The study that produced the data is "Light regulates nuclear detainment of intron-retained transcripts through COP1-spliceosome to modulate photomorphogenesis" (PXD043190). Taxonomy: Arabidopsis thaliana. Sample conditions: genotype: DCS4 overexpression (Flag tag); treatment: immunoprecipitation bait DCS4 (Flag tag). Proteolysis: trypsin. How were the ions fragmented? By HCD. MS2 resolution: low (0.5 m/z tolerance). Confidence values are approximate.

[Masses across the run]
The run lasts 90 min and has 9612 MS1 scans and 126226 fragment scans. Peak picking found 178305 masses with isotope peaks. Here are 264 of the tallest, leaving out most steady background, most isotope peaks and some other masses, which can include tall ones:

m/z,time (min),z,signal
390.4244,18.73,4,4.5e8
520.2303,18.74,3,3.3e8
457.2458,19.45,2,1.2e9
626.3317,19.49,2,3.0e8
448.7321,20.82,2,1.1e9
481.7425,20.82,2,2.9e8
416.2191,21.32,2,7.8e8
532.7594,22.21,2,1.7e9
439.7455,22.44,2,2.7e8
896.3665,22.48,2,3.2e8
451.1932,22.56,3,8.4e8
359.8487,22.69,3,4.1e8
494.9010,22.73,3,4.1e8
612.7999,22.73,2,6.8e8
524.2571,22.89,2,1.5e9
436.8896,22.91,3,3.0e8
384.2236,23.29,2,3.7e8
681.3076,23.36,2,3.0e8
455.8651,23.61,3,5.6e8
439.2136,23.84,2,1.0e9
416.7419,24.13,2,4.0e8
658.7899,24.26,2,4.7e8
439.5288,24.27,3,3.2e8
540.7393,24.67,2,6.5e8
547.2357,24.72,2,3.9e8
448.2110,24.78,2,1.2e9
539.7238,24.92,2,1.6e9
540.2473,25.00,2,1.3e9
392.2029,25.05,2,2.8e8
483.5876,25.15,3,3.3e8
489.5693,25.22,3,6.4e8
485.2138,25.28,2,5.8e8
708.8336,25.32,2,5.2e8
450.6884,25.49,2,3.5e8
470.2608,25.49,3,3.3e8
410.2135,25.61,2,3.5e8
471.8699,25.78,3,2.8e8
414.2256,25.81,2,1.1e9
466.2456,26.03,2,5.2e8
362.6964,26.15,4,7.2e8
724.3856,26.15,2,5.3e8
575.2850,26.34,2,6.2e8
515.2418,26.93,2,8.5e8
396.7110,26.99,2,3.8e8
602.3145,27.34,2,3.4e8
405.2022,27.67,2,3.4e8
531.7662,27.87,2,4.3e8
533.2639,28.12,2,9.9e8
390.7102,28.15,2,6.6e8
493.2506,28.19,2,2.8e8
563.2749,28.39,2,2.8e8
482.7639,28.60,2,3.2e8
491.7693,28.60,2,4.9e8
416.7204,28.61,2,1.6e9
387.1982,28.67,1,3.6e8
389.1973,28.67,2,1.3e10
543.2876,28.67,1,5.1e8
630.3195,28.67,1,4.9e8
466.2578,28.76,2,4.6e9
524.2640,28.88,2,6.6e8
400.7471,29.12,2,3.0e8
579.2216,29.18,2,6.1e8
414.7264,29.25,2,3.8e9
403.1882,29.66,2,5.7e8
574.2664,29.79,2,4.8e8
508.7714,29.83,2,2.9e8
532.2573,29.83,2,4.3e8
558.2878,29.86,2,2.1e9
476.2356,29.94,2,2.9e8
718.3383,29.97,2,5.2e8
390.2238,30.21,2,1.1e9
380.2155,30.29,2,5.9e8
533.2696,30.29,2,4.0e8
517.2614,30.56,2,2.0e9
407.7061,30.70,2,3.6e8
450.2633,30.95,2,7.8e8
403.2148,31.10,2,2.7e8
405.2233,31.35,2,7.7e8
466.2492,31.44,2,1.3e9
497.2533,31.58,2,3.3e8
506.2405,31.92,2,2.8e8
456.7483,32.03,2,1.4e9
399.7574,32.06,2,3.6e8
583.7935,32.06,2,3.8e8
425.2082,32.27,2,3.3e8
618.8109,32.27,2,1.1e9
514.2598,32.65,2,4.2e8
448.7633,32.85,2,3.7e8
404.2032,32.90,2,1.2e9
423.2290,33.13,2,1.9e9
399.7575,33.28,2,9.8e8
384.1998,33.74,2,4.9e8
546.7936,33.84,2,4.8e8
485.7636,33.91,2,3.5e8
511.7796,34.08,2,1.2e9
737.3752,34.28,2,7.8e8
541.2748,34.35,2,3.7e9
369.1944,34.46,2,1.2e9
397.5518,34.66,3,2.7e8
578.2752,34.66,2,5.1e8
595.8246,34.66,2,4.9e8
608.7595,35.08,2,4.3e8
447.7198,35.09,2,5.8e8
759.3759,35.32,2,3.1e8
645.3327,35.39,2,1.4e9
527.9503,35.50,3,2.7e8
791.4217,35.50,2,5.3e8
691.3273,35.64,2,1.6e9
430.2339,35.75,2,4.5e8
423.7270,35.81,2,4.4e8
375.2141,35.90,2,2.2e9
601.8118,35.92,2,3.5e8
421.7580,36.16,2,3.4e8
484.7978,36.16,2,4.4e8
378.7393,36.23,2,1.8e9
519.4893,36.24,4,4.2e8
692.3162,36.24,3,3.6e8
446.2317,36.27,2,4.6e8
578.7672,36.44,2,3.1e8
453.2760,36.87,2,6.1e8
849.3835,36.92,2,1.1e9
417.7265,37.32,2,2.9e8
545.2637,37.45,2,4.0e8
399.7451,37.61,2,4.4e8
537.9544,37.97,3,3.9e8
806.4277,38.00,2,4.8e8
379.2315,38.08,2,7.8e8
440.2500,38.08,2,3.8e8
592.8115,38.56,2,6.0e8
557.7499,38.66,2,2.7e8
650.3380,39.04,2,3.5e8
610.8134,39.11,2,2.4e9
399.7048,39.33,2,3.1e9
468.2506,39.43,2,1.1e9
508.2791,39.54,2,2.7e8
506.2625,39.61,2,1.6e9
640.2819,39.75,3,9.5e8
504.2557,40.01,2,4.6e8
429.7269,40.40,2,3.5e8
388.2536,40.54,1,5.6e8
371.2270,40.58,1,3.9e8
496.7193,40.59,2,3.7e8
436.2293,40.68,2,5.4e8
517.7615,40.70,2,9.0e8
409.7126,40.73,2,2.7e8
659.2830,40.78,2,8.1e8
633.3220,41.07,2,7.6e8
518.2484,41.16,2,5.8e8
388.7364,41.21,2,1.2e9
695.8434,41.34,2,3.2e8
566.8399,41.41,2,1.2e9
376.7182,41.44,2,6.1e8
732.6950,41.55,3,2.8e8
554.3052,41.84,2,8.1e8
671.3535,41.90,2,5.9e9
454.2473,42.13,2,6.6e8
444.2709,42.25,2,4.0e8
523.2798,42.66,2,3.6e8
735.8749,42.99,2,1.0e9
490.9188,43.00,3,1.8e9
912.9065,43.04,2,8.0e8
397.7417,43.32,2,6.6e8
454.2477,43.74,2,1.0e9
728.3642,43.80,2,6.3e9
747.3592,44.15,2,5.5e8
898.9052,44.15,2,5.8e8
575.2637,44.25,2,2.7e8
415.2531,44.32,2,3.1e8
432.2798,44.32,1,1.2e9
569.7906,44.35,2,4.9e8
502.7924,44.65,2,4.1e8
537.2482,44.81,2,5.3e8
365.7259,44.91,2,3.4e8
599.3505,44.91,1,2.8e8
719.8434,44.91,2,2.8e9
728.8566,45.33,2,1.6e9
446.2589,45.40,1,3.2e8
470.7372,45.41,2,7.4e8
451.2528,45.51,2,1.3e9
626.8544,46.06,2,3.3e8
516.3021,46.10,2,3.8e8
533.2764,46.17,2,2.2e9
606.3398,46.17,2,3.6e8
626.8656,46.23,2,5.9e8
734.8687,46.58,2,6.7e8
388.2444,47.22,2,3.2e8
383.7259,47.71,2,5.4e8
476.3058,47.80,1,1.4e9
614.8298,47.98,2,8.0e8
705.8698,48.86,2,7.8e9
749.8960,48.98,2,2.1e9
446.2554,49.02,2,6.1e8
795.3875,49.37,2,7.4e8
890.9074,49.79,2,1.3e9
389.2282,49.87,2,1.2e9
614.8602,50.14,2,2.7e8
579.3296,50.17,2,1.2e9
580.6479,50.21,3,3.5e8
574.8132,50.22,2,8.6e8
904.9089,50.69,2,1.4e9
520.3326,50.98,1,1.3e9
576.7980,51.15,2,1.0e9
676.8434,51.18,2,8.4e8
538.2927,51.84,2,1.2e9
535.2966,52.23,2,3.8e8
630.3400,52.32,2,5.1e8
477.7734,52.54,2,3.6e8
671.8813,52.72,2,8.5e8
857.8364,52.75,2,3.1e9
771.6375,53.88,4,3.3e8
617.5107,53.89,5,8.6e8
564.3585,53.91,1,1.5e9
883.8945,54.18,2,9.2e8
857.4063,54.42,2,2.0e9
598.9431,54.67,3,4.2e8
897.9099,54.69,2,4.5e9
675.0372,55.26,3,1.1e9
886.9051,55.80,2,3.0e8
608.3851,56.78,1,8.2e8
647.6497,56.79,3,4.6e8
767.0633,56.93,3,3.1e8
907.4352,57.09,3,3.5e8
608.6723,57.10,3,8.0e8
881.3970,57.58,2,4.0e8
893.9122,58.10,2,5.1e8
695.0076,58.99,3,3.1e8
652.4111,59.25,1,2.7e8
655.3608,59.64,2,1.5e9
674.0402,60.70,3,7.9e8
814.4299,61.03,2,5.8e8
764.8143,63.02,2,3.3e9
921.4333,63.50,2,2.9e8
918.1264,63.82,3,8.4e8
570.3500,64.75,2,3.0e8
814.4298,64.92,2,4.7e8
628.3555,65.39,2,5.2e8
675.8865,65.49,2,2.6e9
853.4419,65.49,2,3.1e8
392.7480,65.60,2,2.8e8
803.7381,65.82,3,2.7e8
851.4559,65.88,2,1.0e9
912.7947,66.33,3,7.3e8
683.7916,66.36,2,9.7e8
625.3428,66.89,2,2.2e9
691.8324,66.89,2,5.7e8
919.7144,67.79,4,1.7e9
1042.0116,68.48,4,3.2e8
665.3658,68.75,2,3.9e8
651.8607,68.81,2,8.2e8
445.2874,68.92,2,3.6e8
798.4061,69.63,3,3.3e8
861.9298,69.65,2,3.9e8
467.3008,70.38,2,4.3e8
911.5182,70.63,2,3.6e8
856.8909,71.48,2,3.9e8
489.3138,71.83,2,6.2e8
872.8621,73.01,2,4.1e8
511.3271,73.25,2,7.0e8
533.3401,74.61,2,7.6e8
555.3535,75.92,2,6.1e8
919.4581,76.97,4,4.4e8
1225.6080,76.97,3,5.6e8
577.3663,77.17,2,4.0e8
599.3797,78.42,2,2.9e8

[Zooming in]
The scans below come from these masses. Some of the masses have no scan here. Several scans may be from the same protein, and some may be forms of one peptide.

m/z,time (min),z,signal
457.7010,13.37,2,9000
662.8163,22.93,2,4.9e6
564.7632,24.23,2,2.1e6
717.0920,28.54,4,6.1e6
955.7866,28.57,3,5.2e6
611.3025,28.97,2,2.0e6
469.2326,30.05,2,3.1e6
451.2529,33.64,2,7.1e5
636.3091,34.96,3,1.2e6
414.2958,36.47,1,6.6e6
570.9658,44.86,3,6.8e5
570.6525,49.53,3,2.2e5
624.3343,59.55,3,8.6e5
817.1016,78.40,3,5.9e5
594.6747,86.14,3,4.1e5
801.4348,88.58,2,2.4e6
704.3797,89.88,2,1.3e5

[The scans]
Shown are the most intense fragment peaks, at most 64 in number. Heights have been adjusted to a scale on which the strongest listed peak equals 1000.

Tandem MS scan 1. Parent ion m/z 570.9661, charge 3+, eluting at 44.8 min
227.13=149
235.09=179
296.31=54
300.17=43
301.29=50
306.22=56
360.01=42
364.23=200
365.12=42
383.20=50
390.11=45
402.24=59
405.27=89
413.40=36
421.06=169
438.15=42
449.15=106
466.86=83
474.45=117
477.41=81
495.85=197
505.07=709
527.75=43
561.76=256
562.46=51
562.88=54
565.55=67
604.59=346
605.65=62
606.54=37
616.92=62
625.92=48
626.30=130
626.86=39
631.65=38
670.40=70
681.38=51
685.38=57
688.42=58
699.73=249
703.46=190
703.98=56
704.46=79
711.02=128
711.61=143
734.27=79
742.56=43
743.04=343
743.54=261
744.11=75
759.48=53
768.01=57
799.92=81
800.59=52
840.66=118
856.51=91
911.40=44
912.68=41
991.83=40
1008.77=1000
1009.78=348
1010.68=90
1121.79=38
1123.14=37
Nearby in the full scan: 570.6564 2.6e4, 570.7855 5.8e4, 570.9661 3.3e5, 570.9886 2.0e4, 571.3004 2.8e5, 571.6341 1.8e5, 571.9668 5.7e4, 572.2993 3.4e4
Ranking:
1) LLSM[Oxidation]EIPAHVSDNLR: confident, 99%
Labelled peaks:
604.59 y5
840.66 y7
421.06 y7²⁺
1121.79 y10
561.76 y10²⁺
626.30 y11²⁺
699.73 y12²⁺
466.86 y12³⁺
743.04 y13²⁺
227.13 b2
800.59 b7
505.07 y9²⁺ or b9²⁺
703.46 y6 or b6
1008.77 y9 or b9
605.65 y5 13C

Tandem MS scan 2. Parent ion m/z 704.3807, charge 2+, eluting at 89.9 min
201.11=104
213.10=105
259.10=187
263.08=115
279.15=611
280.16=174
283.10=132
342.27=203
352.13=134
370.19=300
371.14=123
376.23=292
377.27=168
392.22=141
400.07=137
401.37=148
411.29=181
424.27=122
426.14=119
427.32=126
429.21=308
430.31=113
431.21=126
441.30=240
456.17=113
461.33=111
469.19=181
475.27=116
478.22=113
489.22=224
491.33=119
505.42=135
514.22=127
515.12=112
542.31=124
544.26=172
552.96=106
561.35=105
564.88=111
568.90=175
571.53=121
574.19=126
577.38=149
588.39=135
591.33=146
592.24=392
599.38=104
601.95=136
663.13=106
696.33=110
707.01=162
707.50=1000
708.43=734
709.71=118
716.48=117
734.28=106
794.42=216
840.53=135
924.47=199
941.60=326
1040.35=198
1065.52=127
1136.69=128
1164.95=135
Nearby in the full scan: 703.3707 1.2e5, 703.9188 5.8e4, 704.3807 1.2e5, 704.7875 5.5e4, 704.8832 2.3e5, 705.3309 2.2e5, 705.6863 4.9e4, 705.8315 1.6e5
Ranking:
1) FDLLVLPPSFPY: confident, 99%
Labelled peaks:
279.15 y2
426.14 y3
707.50 y6
263.08 b2
376.23 b3
489.22 b4
588.39 b5
592.24 y5-H2O
461.33 a4

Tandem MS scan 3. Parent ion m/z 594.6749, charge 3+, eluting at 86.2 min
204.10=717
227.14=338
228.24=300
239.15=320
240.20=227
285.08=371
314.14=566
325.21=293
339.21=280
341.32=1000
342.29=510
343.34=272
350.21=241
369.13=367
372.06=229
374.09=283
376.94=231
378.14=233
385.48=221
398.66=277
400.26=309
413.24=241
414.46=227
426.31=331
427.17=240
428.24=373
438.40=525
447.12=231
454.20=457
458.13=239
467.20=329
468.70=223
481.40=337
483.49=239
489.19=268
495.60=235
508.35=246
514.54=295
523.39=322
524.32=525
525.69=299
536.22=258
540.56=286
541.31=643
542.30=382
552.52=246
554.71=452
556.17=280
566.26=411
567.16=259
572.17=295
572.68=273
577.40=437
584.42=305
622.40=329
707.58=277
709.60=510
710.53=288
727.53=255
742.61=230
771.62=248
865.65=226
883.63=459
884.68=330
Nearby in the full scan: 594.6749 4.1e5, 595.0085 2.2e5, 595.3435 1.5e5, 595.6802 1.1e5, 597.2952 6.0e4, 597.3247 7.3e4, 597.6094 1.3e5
Ranking: unassigned

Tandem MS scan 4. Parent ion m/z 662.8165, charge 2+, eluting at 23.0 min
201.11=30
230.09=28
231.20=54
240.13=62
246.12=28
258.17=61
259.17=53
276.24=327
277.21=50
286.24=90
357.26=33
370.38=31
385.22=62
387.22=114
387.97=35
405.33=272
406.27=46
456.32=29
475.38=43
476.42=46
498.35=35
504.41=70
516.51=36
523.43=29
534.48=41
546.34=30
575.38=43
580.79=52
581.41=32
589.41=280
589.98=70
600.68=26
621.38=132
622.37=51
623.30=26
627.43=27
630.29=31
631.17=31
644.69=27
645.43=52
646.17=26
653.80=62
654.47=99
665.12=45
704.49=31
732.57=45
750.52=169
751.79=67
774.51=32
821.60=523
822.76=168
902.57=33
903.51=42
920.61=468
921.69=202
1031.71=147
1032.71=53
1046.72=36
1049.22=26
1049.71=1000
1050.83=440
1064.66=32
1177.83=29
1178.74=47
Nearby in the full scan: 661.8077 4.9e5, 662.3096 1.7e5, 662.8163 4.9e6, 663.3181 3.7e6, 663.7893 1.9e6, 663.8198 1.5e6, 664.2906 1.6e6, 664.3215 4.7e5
Ranking:
1) FKEVAESEEEK: confident, 99%
Labelled peaks:
534.48 y4
621.38 y5
750.52 y6
821.60 y7
920.61 y8
1177.83 y10
589.41 y10²⁺
504.41 b4
575.38 b5
704.49 b6
1178.74 b10
732.57 y6-H2O
774.51 b7-NH3
476.42 a4
276.24 y2 or b2
387.22 b3-H2O or y3-H2O
405.33 y3 or b3
1031.71 b9-H2O or y9-H2O
1049.71 y9 or b9
622.37 y5 13C
822.76 y7 13C
921.69 y8 13C

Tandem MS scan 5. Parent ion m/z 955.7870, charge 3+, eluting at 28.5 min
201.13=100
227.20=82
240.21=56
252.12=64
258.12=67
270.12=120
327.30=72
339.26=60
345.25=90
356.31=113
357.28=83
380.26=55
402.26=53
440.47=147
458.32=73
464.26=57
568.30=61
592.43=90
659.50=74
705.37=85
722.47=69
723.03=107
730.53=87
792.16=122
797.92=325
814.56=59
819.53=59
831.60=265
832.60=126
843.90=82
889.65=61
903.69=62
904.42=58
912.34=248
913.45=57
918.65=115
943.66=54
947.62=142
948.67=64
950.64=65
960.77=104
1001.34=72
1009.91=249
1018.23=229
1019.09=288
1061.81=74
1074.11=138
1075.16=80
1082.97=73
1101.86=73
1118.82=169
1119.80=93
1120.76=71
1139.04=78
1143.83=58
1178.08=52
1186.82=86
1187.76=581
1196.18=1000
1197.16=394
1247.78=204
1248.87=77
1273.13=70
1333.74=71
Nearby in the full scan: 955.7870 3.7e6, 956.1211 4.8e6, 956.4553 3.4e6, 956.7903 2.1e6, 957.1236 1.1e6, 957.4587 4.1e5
Ranking:
1) LSSSTPEEPDHNKPVEGTETATRPATN: confident, 99%
Labelled peaks:
402.26 y4
659.50 y6
730.53 y7
960.77 y9
1061.81 y10
1118.82 y11
1247.78 y12
843.90 y16²⁺
1082.97 y20²⁺
201.13 b2
943.66 y9-NH3
1186.82 y22-H2O²⁺
458.32 b5-H2O
831.60 y8 or b8
1018.23 y19²⁺ or b19²⁺
1119.80 y11 13C
1248.87 y12 13C

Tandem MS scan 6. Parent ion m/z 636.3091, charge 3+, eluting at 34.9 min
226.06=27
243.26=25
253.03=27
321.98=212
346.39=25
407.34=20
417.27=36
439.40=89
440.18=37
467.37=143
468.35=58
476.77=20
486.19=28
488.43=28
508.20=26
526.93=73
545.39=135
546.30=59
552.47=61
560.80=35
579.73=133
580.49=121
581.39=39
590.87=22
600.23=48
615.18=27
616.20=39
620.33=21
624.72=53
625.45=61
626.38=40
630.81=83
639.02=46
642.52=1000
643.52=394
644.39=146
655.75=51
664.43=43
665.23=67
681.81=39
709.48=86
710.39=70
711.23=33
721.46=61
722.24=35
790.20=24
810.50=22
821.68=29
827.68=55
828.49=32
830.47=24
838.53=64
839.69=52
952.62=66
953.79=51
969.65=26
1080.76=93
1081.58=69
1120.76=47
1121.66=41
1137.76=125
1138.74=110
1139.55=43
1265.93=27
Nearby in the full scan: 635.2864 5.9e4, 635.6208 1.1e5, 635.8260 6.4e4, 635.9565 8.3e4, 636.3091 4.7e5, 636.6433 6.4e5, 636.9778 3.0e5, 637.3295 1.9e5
Ranking:
1) [Gln->pyro-Glu]-QFAHLEENQGKPGAAGGGR: confident, 99%
Labelled peaks:
346.39 y4
488.43 y6
545.39 y7
642.52 y8
321.98 y8²⁺
827.68 y10
664.43 y14²⁺
467.37 b4
709.48 b6
952.62 b8
1080.76 b9
1137.76 b10
625.45 y8-NH3
439.40 a4
552.47 a5
468.35 b4 13C
546.30 y7 13C
643.52 y8 13C
828.49 y10 13C
953.79 b8 13C
1081.58 b9 13C
1138.74 b10 13C

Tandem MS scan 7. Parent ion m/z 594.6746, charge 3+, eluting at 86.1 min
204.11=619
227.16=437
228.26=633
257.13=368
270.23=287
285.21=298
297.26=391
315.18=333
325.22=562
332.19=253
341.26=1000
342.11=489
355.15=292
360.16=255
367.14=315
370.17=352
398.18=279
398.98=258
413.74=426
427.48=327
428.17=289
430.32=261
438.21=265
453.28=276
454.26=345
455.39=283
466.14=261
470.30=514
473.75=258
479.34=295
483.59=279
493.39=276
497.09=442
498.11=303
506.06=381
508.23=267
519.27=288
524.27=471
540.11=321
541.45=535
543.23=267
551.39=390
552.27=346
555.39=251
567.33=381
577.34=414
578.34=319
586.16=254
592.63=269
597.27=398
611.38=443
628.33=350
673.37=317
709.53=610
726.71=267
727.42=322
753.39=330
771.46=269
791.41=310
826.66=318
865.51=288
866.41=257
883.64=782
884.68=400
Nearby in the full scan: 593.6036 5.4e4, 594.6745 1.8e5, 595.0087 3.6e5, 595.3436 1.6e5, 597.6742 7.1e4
Ranking:
1) IINISSVVGLIGNIGQAN: confident, 99%
Labelled peaks:
204.11 y2
332.19 y3
673.37 y7
227.16 b2
341.26 b3
454.26 b4
541.45 b5
628.33 b6
727.42 b7
883.64 b9
555.39 b11²⁺
865.51 b9-H2O
884.68 b9 13C

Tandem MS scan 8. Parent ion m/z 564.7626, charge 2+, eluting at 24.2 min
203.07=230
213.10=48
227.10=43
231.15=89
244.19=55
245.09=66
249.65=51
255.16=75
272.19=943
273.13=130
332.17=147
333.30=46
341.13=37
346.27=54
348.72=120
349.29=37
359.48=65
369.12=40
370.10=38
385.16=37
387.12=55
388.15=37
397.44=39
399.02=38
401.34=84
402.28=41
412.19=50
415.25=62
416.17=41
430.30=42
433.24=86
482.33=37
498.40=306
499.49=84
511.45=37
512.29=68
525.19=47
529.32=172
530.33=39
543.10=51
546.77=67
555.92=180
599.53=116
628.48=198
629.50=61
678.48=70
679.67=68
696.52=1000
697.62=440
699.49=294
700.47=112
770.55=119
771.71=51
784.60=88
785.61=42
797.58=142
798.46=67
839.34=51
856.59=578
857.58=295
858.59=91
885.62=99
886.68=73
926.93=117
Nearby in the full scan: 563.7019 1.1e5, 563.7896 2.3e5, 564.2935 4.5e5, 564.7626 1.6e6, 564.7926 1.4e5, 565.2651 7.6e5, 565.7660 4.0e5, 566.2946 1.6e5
Ranking:
1) SDETPTPEPR: confident, 99%
Labelled peaks:
272.19 y2
401.34 y3
498.40 y4
599.53 y5
696.52 y6
348.72 y6²⁺
797.58 y7
203.07 b2
332.17 b3
433.24 b4
678.48 y6-H2O
415.25 b4-H2O
512.29 b5-H2O
555.92 p-H2O²⁺
499.49 y4 13C
697.62 y6 13C
798.46 y7 13C

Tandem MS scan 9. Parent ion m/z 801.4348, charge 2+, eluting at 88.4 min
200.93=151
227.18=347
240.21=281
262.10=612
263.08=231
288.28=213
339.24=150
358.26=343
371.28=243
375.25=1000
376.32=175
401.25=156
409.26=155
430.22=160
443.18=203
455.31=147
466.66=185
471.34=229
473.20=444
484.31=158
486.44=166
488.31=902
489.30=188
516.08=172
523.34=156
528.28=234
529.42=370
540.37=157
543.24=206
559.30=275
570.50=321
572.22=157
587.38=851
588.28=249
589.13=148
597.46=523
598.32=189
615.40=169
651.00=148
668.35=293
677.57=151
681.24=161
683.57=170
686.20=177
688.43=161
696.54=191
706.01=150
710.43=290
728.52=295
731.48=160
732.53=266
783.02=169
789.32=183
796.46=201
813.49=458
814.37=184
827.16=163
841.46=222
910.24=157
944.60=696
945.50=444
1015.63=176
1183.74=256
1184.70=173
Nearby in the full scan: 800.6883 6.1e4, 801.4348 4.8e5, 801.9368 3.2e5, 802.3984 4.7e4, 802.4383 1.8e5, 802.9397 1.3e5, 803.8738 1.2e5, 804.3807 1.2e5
Ranking:
1) NM[Oxidation]IIVPEMIGSIIGV: confident, 98%
Labelled peaks:
288.28 y3
401.25 y4
1015.63 y10
262.10 b2
375.25 b3
587.38 b5
813.49 b7
944.60 b8
358.26 b3-NH3
796.46 b7-NH3
559.30 a5
471.34 b4-NH3 or y5-NH3
488.31 y5 or b4
376.32 b3 13C
588.28 b5 13C
814.37 b7 13C
945.50 b8 13C

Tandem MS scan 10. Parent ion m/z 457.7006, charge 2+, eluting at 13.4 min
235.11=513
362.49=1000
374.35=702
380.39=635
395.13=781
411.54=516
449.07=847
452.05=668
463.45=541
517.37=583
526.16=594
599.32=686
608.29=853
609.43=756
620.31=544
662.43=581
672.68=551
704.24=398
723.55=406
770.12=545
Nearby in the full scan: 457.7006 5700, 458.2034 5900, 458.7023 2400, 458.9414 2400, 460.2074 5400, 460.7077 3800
Ranking: no confident match

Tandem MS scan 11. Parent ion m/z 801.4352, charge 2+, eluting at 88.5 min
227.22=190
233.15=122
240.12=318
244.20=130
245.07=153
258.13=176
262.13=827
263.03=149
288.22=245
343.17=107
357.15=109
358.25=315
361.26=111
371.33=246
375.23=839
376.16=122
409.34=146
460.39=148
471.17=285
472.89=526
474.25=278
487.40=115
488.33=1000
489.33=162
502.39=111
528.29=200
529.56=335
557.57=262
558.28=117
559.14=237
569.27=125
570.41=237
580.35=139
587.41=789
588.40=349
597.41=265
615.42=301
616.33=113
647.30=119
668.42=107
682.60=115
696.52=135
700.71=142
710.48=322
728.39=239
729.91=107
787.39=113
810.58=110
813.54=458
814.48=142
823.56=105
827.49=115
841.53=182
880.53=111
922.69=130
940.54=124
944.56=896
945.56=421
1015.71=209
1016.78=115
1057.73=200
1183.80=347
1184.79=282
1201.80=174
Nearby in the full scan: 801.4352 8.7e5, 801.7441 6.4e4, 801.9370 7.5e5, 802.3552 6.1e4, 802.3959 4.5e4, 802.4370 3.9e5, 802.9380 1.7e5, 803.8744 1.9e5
The same precursor as scan 9 and at about the same time. The peaks in common include scan 9's b2, b3, b5, b7, b8, y3 and y10.
Ranking:
1) NM[Oxidation]IIVPEMIGSIIGV: confident, 99%
Labelled peaks:
288.22 y3
1015.71 y10
262.13 b2
375.23 b3
587.41 b5
813.54 b7
944.56 b8
1057.73 b9
1201.80 b11
244.20 b2-H2O
245.07 b2-NH3
357.15 b3-H2O
358.25 b3-NH3
570.41 b5-NH3
460.39 a4
488.33 y5 or b4
376.16 b3 13C
588.40 b5 13C
814.48 b7 13C
945.56 b8 13C
1016.78 y10 13C

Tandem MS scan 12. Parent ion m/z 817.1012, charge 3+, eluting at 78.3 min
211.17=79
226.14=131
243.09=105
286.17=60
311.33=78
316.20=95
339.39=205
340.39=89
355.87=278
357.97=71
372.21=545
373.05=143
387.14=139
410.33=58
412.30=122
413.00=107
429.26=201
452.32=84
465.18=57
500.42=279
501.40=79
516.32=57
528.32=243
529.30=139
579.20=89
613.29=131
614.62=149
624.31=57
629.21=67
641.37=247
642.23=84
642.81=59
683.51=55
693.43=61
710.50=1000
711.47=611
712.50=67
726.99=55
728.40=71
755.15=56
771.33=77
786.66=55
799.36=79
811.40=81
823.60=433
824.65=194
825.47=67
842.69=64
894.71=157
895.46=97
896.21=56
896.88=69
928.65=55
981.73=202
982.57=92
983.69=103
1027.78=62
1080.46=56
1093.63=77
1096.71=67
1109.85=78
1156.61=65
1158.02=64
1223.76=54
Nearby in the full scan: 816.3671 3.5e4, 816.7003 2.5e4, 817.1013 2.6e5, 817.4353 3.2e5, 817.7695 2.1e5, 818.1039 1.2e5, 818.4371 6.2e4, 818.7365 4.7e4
Ranking:
1) NQDAVISIADEALQSALPLKPGAQ: confident, 99%
Labelled peaks:
372.21 y4
500.42 y5
710.50 y7
355.87 y7²⁺
823.60 y8
894.71 y9
981.73 y10
1109.85 y11
243.09 b2
429.26 b4
528.32 b5
641.37 b6
728.40 b7
1156.61 b11
614.62 b12²⁺
693.43 y7-NH3
896.21 y18-H2O²⁺
226.14 b2-NH3
624.31 b6-NH3
412.30 y8²⁺ or b4-NH3
811.40 p-H2O³⁺
373.05 y4 13C
501.40 y5 13C
642.23 b6 13C
824.65 y8 13C
982.57 y10 13C

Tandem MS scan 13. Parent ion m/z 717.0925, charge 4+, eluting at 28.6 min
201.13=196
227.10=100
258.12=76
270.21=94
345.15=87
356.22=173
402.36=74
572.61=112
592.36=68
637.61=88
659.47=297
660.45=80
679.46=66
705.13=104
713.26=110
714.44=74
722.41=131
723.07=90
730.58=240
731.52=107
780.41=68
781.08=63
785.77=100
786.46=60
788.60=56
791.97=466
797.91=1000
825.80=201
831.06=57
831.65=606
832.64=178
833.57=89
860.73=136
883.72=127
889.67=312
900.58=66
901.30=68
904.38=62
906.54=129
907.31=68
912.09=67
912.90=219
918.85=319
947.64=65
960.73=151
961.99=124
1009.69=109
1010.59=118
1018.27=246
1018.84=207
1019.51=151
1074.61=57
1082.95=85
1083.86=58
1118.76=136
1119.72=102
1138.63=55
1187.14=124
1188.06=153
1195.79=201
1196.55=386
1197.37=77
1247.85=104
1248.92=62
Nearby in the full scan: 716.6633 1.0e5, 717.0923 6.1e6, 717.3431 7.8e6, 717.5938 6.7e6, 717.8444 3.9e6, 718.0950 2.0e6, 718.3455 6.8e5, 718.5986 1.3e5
The same neutral mass as scan 5, at another charge and at about the same time. The peaks in common include that scan's b2, y4, y6, y7, y9, y11, y12 and y20²⁺.
Ranking:
1) LSSSTPEEPDHNKPVEGTETATRPATN: confident, 99%
Labelled peaks:
402.36 y4
659.47 y6
730.58 y7
960.73 y9
1118.76 y11
1247.85 y12
786.46 y15²⁺
1082.95 y20²⁺
1195.79 y22²⁺
201.13 b2
270.21 b3-H2O
900.58 a9
722.41 y14²⁺ or y20³⁺
831.65 y8 or b8
1018.27 b19²⁺ or y19²⁺
660.45 y6 13C
731.52 y7 13C
1119.72 y11 13C
1248.92 y12 13C

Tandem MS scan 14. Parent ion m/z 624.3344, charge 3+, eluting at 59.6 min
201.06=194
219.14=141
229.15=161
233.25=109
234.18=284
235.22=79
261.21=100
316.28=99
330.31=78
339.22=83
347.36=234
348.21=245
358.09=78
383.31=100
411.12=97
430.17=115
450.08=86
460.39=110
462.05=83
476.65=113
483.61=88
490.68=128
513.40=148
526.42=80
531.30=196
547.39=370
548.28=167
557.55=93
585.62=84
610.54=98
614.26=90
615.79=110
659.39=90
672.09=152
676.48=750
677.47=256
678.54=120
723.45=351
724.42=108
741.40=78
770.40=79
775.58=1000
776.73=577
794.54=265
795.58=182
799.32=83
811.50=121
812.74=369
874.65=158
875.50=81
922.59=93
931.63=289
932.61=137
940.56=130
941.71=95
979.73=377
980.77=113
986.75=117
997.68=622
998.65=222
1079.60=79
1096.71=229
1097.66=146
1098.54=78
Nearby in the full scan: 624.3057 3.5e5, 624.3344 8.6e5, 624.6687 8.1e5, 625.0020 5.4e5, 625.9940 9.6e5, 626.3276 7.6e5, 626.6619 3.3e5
Ranking:
1) ETYHPIAQGVVESILSK: confident, 99%
Labelled peaks:
234.18 y2
347.36 y3
460.39 y4
547.39 y5
676.48 y6
775.58 y7
874.65 y8
931.63 y9
531.30 b4
741.40 b6
940.56 b8
997.68 b9
1096.71 b10
330.31 y3-NH3
723.45 b6-H2O
794.54 b7-H2O
922.59 b8-H2O
462.05 b8-H2O²⁺
1079.60 b10-NH3
548.28 y5 13C
677.47 y6 13C
724.42 b6-H2O 13C
776.73 y7 13C
875.50 y8 13C
932.61 y9 13C
941.71 b8 13C
998.65 b9 13C
1097.66 b10 13C

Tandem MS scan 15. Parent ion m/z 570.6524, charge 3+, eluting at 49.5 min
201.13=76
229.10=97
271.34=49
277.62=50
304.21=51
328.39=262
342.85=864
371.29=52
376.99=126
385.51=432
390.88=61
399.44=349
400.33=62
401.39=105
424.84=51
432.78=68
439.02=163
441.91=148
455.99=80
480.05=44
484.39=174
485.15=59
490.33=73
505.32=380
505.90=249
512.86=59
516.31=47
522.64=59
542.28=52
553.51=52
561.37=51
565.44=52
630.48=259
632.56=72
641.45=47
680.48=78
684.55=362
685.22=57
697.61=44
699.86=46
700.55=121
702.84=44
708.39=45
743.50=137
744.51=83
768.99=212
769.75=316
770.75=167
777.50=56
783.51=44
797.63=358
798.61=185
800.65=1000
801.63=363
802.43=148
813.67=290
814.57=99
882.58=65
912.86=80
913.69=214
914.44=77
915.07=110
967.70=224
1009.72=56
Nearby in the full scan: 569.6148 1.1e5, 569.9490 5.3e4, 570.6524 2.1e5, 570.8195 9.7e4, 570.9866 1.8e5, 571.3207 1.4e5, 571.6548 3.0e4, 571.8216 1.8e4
Ranking:
1) DVIQGIERGDALPGLR with an M+1 precursor: tentative, 40%
2) something unlisted: tentative, 60%
Labelled peaks:
797.63 y15²⁺
328.39 b3
271.34 y2-NH3

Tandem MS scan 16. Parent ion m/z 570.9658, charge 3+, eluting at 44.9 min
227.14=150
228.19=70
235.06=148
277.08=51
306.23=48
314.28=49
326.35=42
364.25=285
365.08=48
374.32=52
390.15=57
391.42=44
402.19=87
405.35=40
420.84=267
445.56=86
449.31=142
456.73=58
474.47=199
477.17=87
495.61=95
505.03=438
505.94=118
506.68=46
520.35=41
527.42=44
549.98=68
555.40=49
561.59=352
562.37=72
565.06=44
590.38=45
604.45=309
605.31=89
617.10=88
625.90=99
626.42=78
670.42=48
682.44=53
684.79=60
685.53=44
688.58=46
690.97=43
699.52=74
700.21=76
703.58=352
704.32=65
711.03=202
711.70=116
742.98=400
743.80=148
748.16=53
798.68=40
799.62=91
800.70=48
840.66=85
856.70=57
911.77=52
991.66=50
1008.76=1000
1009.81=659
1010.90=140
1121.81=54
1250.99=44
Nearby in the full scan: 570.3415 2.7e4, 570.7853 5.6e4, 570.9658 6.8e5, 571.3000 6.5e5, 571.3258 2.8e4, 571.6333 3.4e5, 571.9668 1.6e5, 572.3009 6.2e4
Same precursor as scan 1 and at about the same time. Recurring here: scan 1's y5, y7, y7²⁺, y10, y10²⁺, y11²⁺, y12²⁺ and y13²⁺.
Ranking:
1) LLSM[Oxidation]EIPAHVSDNLR: confident, 99%
Labelled peaks:
402.19 y3
604.45 y5
840.66 y7
420.84 y7²⁺
911.77 y8
456.73 y8²⁺
1121.81 y10
561.59 y10²⁺
1250.99 y11
625.90 y11²⁺
699.52 y12²⁺
742.98 y13²⁺
799.62 y14²⁺
227.14 b2
314.28 b3
590.38 b5
617.10 y11-H2O²⁺
505.03 y9²⁺ or b9²⁺
703.58 y6 or b6
1008.76 y9 or b9
605.31 y5 13C

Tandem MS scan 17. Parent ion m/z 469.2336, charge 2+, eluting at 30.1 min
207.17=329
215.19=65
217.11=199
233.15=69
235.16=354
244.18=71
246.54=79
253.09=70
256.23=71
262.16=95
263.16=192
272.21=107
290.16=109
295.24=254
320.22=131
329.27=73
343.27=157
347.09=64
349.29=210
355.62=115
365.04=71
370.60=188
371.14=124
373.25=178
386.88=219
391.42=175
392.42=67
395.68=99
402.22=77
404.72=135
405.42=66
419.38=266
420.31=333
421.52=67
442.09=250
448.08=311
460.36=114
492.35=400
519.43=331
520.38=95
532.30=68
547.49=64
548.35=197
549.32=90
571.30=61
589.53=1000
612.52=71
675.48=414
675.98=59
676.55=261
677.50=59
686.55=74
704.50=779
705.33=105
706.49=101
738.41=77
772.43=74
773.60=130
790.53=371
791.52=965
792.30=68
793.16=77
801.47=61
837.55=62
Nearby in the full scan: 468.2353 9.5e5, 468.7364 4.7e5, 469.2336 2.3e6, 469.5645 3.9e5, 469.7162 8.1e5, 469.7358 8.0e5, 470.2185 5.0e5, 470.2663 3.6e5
Ranking:
1) FDGVVASDK: confident, 99%
Labelled peaks:
262.16 y2
349.29 y3
420.31 y4
519.43 y5
675.48 y7
790.53 y8
263.16 b2
320.22 b3
419.38 b4
589.53 b6
791.52 b8
244.18 y2-H2O
772.43 y8-H2O
235.16 a2
460.36 p-H2O²⁺
520.38 y5 13C

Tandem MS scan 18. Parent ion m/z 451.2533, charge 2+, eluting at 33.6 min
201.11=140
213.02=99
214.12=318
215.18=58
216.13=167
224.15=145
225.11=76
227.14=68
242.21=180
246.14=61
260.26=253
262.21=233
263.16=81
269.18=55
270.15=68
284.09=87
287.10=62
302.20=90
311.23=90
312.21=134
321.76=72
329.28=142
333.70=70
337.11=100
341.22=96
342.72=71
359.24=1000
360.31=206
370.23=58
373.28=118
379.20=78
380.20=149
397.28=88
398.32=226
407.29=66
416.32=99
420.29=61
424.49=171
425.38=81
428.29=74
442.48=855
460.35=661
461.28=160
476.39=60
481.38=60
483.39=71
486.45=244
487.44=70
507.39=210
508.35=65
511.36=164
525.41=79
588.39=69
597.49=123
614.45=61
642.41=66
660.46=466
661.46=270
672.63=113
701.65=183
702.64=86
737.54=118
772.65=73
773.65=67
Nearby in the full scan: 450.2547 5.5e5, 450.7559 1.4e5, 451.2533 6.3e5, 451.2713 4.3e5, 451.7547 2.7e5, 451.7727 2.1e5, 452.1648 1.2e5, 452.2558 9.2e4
Ranking:
1) QLSLTPDK: confident, 99%
Labelled peaks:
262.21 y2
359.24 y3
460.35 y4
660.46 y6
242.21 b2
329.28 b3
341.22 y3-H2O
642.41 y6-H2O
224.15 b2-H2O
311.23 b3-H2O
312.21 b3-NH3
525.41 b5-H2O
737.54 b7-H2O
214.12 a2
442.48 p-H2O²⁺
360.31 y3 13C
461.28 y4 13C

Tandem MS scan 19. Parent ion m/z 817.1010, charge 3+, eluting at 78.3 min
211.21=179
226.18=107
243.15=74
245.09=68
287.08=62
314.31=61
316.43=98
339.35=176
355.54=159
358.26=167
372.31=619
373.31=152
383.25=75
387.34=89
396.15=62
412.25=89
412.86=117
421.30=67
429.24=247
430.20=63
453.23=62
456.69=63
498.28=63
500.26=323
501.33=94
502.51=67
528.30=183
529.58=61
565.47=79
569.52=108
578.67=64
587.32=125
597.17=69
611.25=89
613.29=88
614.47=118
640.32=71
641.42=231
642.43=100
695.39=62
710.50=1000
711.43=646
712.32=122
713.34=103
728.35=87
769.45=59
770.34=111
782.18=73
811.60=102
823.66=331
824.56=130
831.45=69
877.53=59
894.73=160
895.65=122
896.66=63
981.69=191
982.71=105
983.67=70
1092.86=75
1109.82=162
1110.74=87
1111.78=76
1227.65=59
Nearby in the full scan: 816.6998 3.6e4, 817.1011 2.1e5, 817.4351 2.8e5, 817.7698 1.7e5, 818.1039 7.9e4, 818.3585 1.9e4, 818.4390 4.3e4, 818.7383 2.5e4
Same precursor as scan 12 and at about the same time. Shared peaks include that scan's b12²⁺, y4, y5, y7, y8, y9, y10 and y11.
Ranking:
1) NQDAVISIADEALQSALPLKPGAQ: confident, 99%
Labelled peaks:
372.31 y4
500.26 y5
710.50 y7
823.66 y8
894.73 y9
981.69 y10
1109.82 y11
243.15 b2
358.26 b3
429.24 b4
528.30 b5
641.42 b6
728.35 b7
1227.65 b12
614.47 b12²⁺
877.53 y9-NH3
226.18 b2-NH3
412.25 b4-NH3
373.31 y4 13C
430.20 b4 13C
501.33 y5 13C
642.43 b6 13C
982.71 y10 13C
1110.74 y11 13C

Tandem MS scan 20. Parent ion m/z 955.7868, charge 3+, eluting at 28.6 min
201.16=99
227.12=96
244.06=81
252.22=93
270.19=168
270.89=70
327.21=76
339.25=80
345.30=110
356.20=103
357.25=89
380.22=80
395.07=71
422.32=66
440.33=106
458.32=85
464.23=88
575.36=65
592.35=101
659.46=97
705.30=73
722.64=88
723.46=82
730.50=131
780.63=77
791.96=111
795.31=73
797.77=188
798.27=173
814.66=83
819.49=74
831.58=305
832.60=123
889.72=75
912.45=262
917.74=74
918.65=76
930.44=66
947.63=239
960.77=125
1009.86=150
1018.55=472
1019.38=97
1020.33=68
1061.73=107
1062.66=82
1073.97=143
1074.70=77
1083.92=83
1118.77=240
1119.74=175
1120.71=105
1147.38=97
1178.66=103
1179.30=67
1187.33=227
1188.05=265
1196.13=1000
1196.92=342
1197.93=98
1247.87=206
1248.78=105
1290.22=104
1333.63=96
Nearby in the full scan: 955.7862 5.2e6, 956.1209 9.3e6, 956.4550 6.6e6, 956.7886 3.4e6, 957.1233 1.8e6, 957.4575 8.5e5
Same precursor as scan 5 and at about the same time. Shared peaks include scan 5's b2, y6, y7, y10, y11 and y12.
Ranking:
1) LSSSTPEEPDHNKPVEGTETATRPATN: fairly confident, 90%
Labelled peaks:
659.46 y6
730.50 y7
1061.73 y10
1118.77 y11
1247.87 y12
722.64 y14²⁺
1147.38 y21²⁺
797.77 y22³⁺
201.16 b2
458.32 b5-H2O
831.58 y8 or b8
960.77 y9 or y18-H2O²⁺
1062.66 y10 13C
1119.74 y11 13C
1248.78 y12 13C

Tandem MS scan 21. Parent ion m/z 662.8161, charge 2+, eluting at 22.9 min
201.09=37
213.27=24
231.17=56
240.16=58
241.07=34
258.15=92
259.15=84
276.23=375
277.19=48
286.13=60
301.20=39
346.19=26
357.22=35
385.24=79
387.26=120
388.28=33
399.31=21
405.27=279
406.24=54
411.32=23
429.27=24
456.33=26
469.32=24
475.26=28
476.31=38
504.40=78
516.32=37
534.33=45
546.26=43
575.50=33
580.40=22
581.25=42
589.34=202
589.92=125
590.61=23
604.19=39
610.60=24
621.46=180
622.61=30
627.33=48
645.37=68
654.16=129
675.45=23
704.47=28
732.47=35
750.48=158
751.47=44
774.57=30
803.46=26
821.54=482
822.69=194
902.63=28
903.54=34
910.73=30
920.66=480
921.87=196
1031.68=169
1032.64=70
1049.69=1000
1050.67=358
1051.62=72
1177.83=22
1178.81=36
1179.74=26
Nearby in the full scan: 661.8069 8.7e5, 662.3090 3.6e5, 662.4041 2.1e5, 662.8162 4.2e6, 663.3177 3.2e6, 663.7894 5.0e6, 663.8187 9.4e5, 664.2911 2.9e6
The same precursor as scan 4 and at about the same time. Shared peaks include that scan's b10, y4, y5, y6, y7, y8, y10 and y10²⁺.
Ranking:
1) FKEVAESEEEK: confident, 99%
Labelled peaks:
534.33 y4
621.46 y5
750.48 y6
821.54 y7
920.66 y8
1049.69 y9
1177.83 y10
589.34 y10²⁺
504.40 b4
575.50 b5
704.47 b6
1178.81 b10
732.47 y6-H2O
803.46 y7-H2O
774.57 b7-NH3
258.15 b2-H2O or y2-H2O
276.23 y2 or b2
387.26 b3-H2O or y3-H2O
405.27 y3 or b3
1031.68 b9-H2O or y9-H2O
654.16 p-H2O²⁺
622.61 y5 13C
751.47 y6 13C
822.69 y7 13C
1050.67 y9 13C
1179.74 b10 13C

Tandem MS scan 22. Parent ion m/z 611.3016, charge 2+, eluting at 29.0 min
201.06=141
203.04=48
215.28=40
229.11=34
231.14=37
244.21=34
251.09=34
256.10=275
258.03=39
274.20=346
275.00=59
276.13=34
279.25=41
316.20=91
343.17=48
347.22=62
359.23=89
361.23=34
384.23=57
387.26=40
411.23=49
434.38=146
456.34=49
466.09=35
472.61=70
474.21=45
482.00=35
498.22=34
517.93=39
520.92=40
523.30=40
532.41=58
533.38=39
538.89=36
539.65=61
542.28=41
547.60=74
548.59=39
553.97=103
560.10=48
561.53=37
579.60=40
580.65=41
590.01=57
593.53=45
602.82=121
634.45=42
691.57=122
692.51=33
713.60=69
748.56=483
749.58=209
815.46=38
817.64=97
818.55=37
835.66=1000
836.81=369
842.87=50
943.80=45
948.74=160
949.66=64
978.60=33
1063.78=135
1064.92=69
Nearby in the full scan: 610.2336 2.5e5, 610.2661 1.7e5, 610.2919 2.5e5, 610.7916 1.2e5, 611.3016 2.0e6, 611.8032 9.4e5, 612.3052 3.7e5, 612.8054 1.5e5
Ranking:
1) ASDLSGGSISAEK: confident, 99%
Labelled peaks:
434.38 y4
547.60 y5
634.45 y6
691.57 y7
748.56 y8
835.66 y9
948.74 y10
1063.78 y11
274.20 b3
387.26 b4
817.64 y9-H2O
256.10 b3-H2O
456.34 b5-H2O
359.23 a4
692.51 y7 13C
749.58 y8 13C
836.81 y9 13C
949.66 y10 13C
1064.92 y11 13C

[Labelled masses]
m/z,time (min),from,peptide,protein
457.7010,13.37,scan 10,no label,-
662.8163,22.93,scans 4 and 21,FKEVAESEEEK,RANBP1A (or a close relative)
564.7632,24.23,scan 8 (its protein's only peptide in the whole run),SDETPTPEPR,HEN2 (rests on one peptide)
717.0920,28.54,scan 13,LSSSTPEEPDHNKPVEGTETATRPATN,At1g13930
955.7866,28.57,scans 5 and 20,LSSSTPEEPDHNKPVEGTETATRPATN,At1g13930
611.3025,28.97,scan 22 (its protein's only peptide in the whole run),ASDLSGGSISAEK,SMT3 (rests on one peptide)
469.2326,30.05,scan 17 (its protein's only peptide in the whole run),FDGVVASDK,FAD/NAD(P)-binding oxidoreductase family protein (A0A5S9WQ23) (rests on one peptide)
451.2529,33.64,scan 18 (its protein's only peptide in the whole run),QLSLTPDK,ACP1 (rests on one peptide)
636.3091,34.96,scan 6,[Gln->pyro-Glu]-QFAHLEENQGKPGAAGGGR,MPK8
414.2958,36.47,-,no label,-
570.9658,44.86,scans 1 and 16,LLSM[Oxidation]EIPAHVSDNLR,TRS120
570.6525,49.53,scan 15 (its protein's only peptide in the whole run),DVIQGIERGDALPGLR with an M+1 precursor (only a guess),"SMT3, if the peptide is right (rests on one peptide)"
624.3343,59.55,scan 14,ETYHPIAQGVVESILSK,LKHA4
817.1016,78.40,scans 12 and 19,NQDAVISIADEALQSALPLKPGAQ,TRS120
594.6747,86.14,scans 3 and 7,IINISSVVGLIGNIGQAN,At1g24360
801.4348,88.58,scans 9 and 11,NM[Oxidation]IIVPEMIGSIIGV,RPS15A (or a close relative)
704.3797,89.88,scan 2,FDLLVLPPSFPY,LKHA4

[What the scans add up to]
- Scans 1, 12, 16 and 19: 2 peptides of Trafficking protein particle complex II-specific subunit 120 homolog (TRS120, Q9FY61). These scans cover residues 740-763 and 851-865 of its 1186 residues.
- Scans 2 and 14: 2 peptides of Leucine aminopeptidase (LKHA4, Q9FY49). These scans cover residues 270-281 and 598-614 of its 616 residues.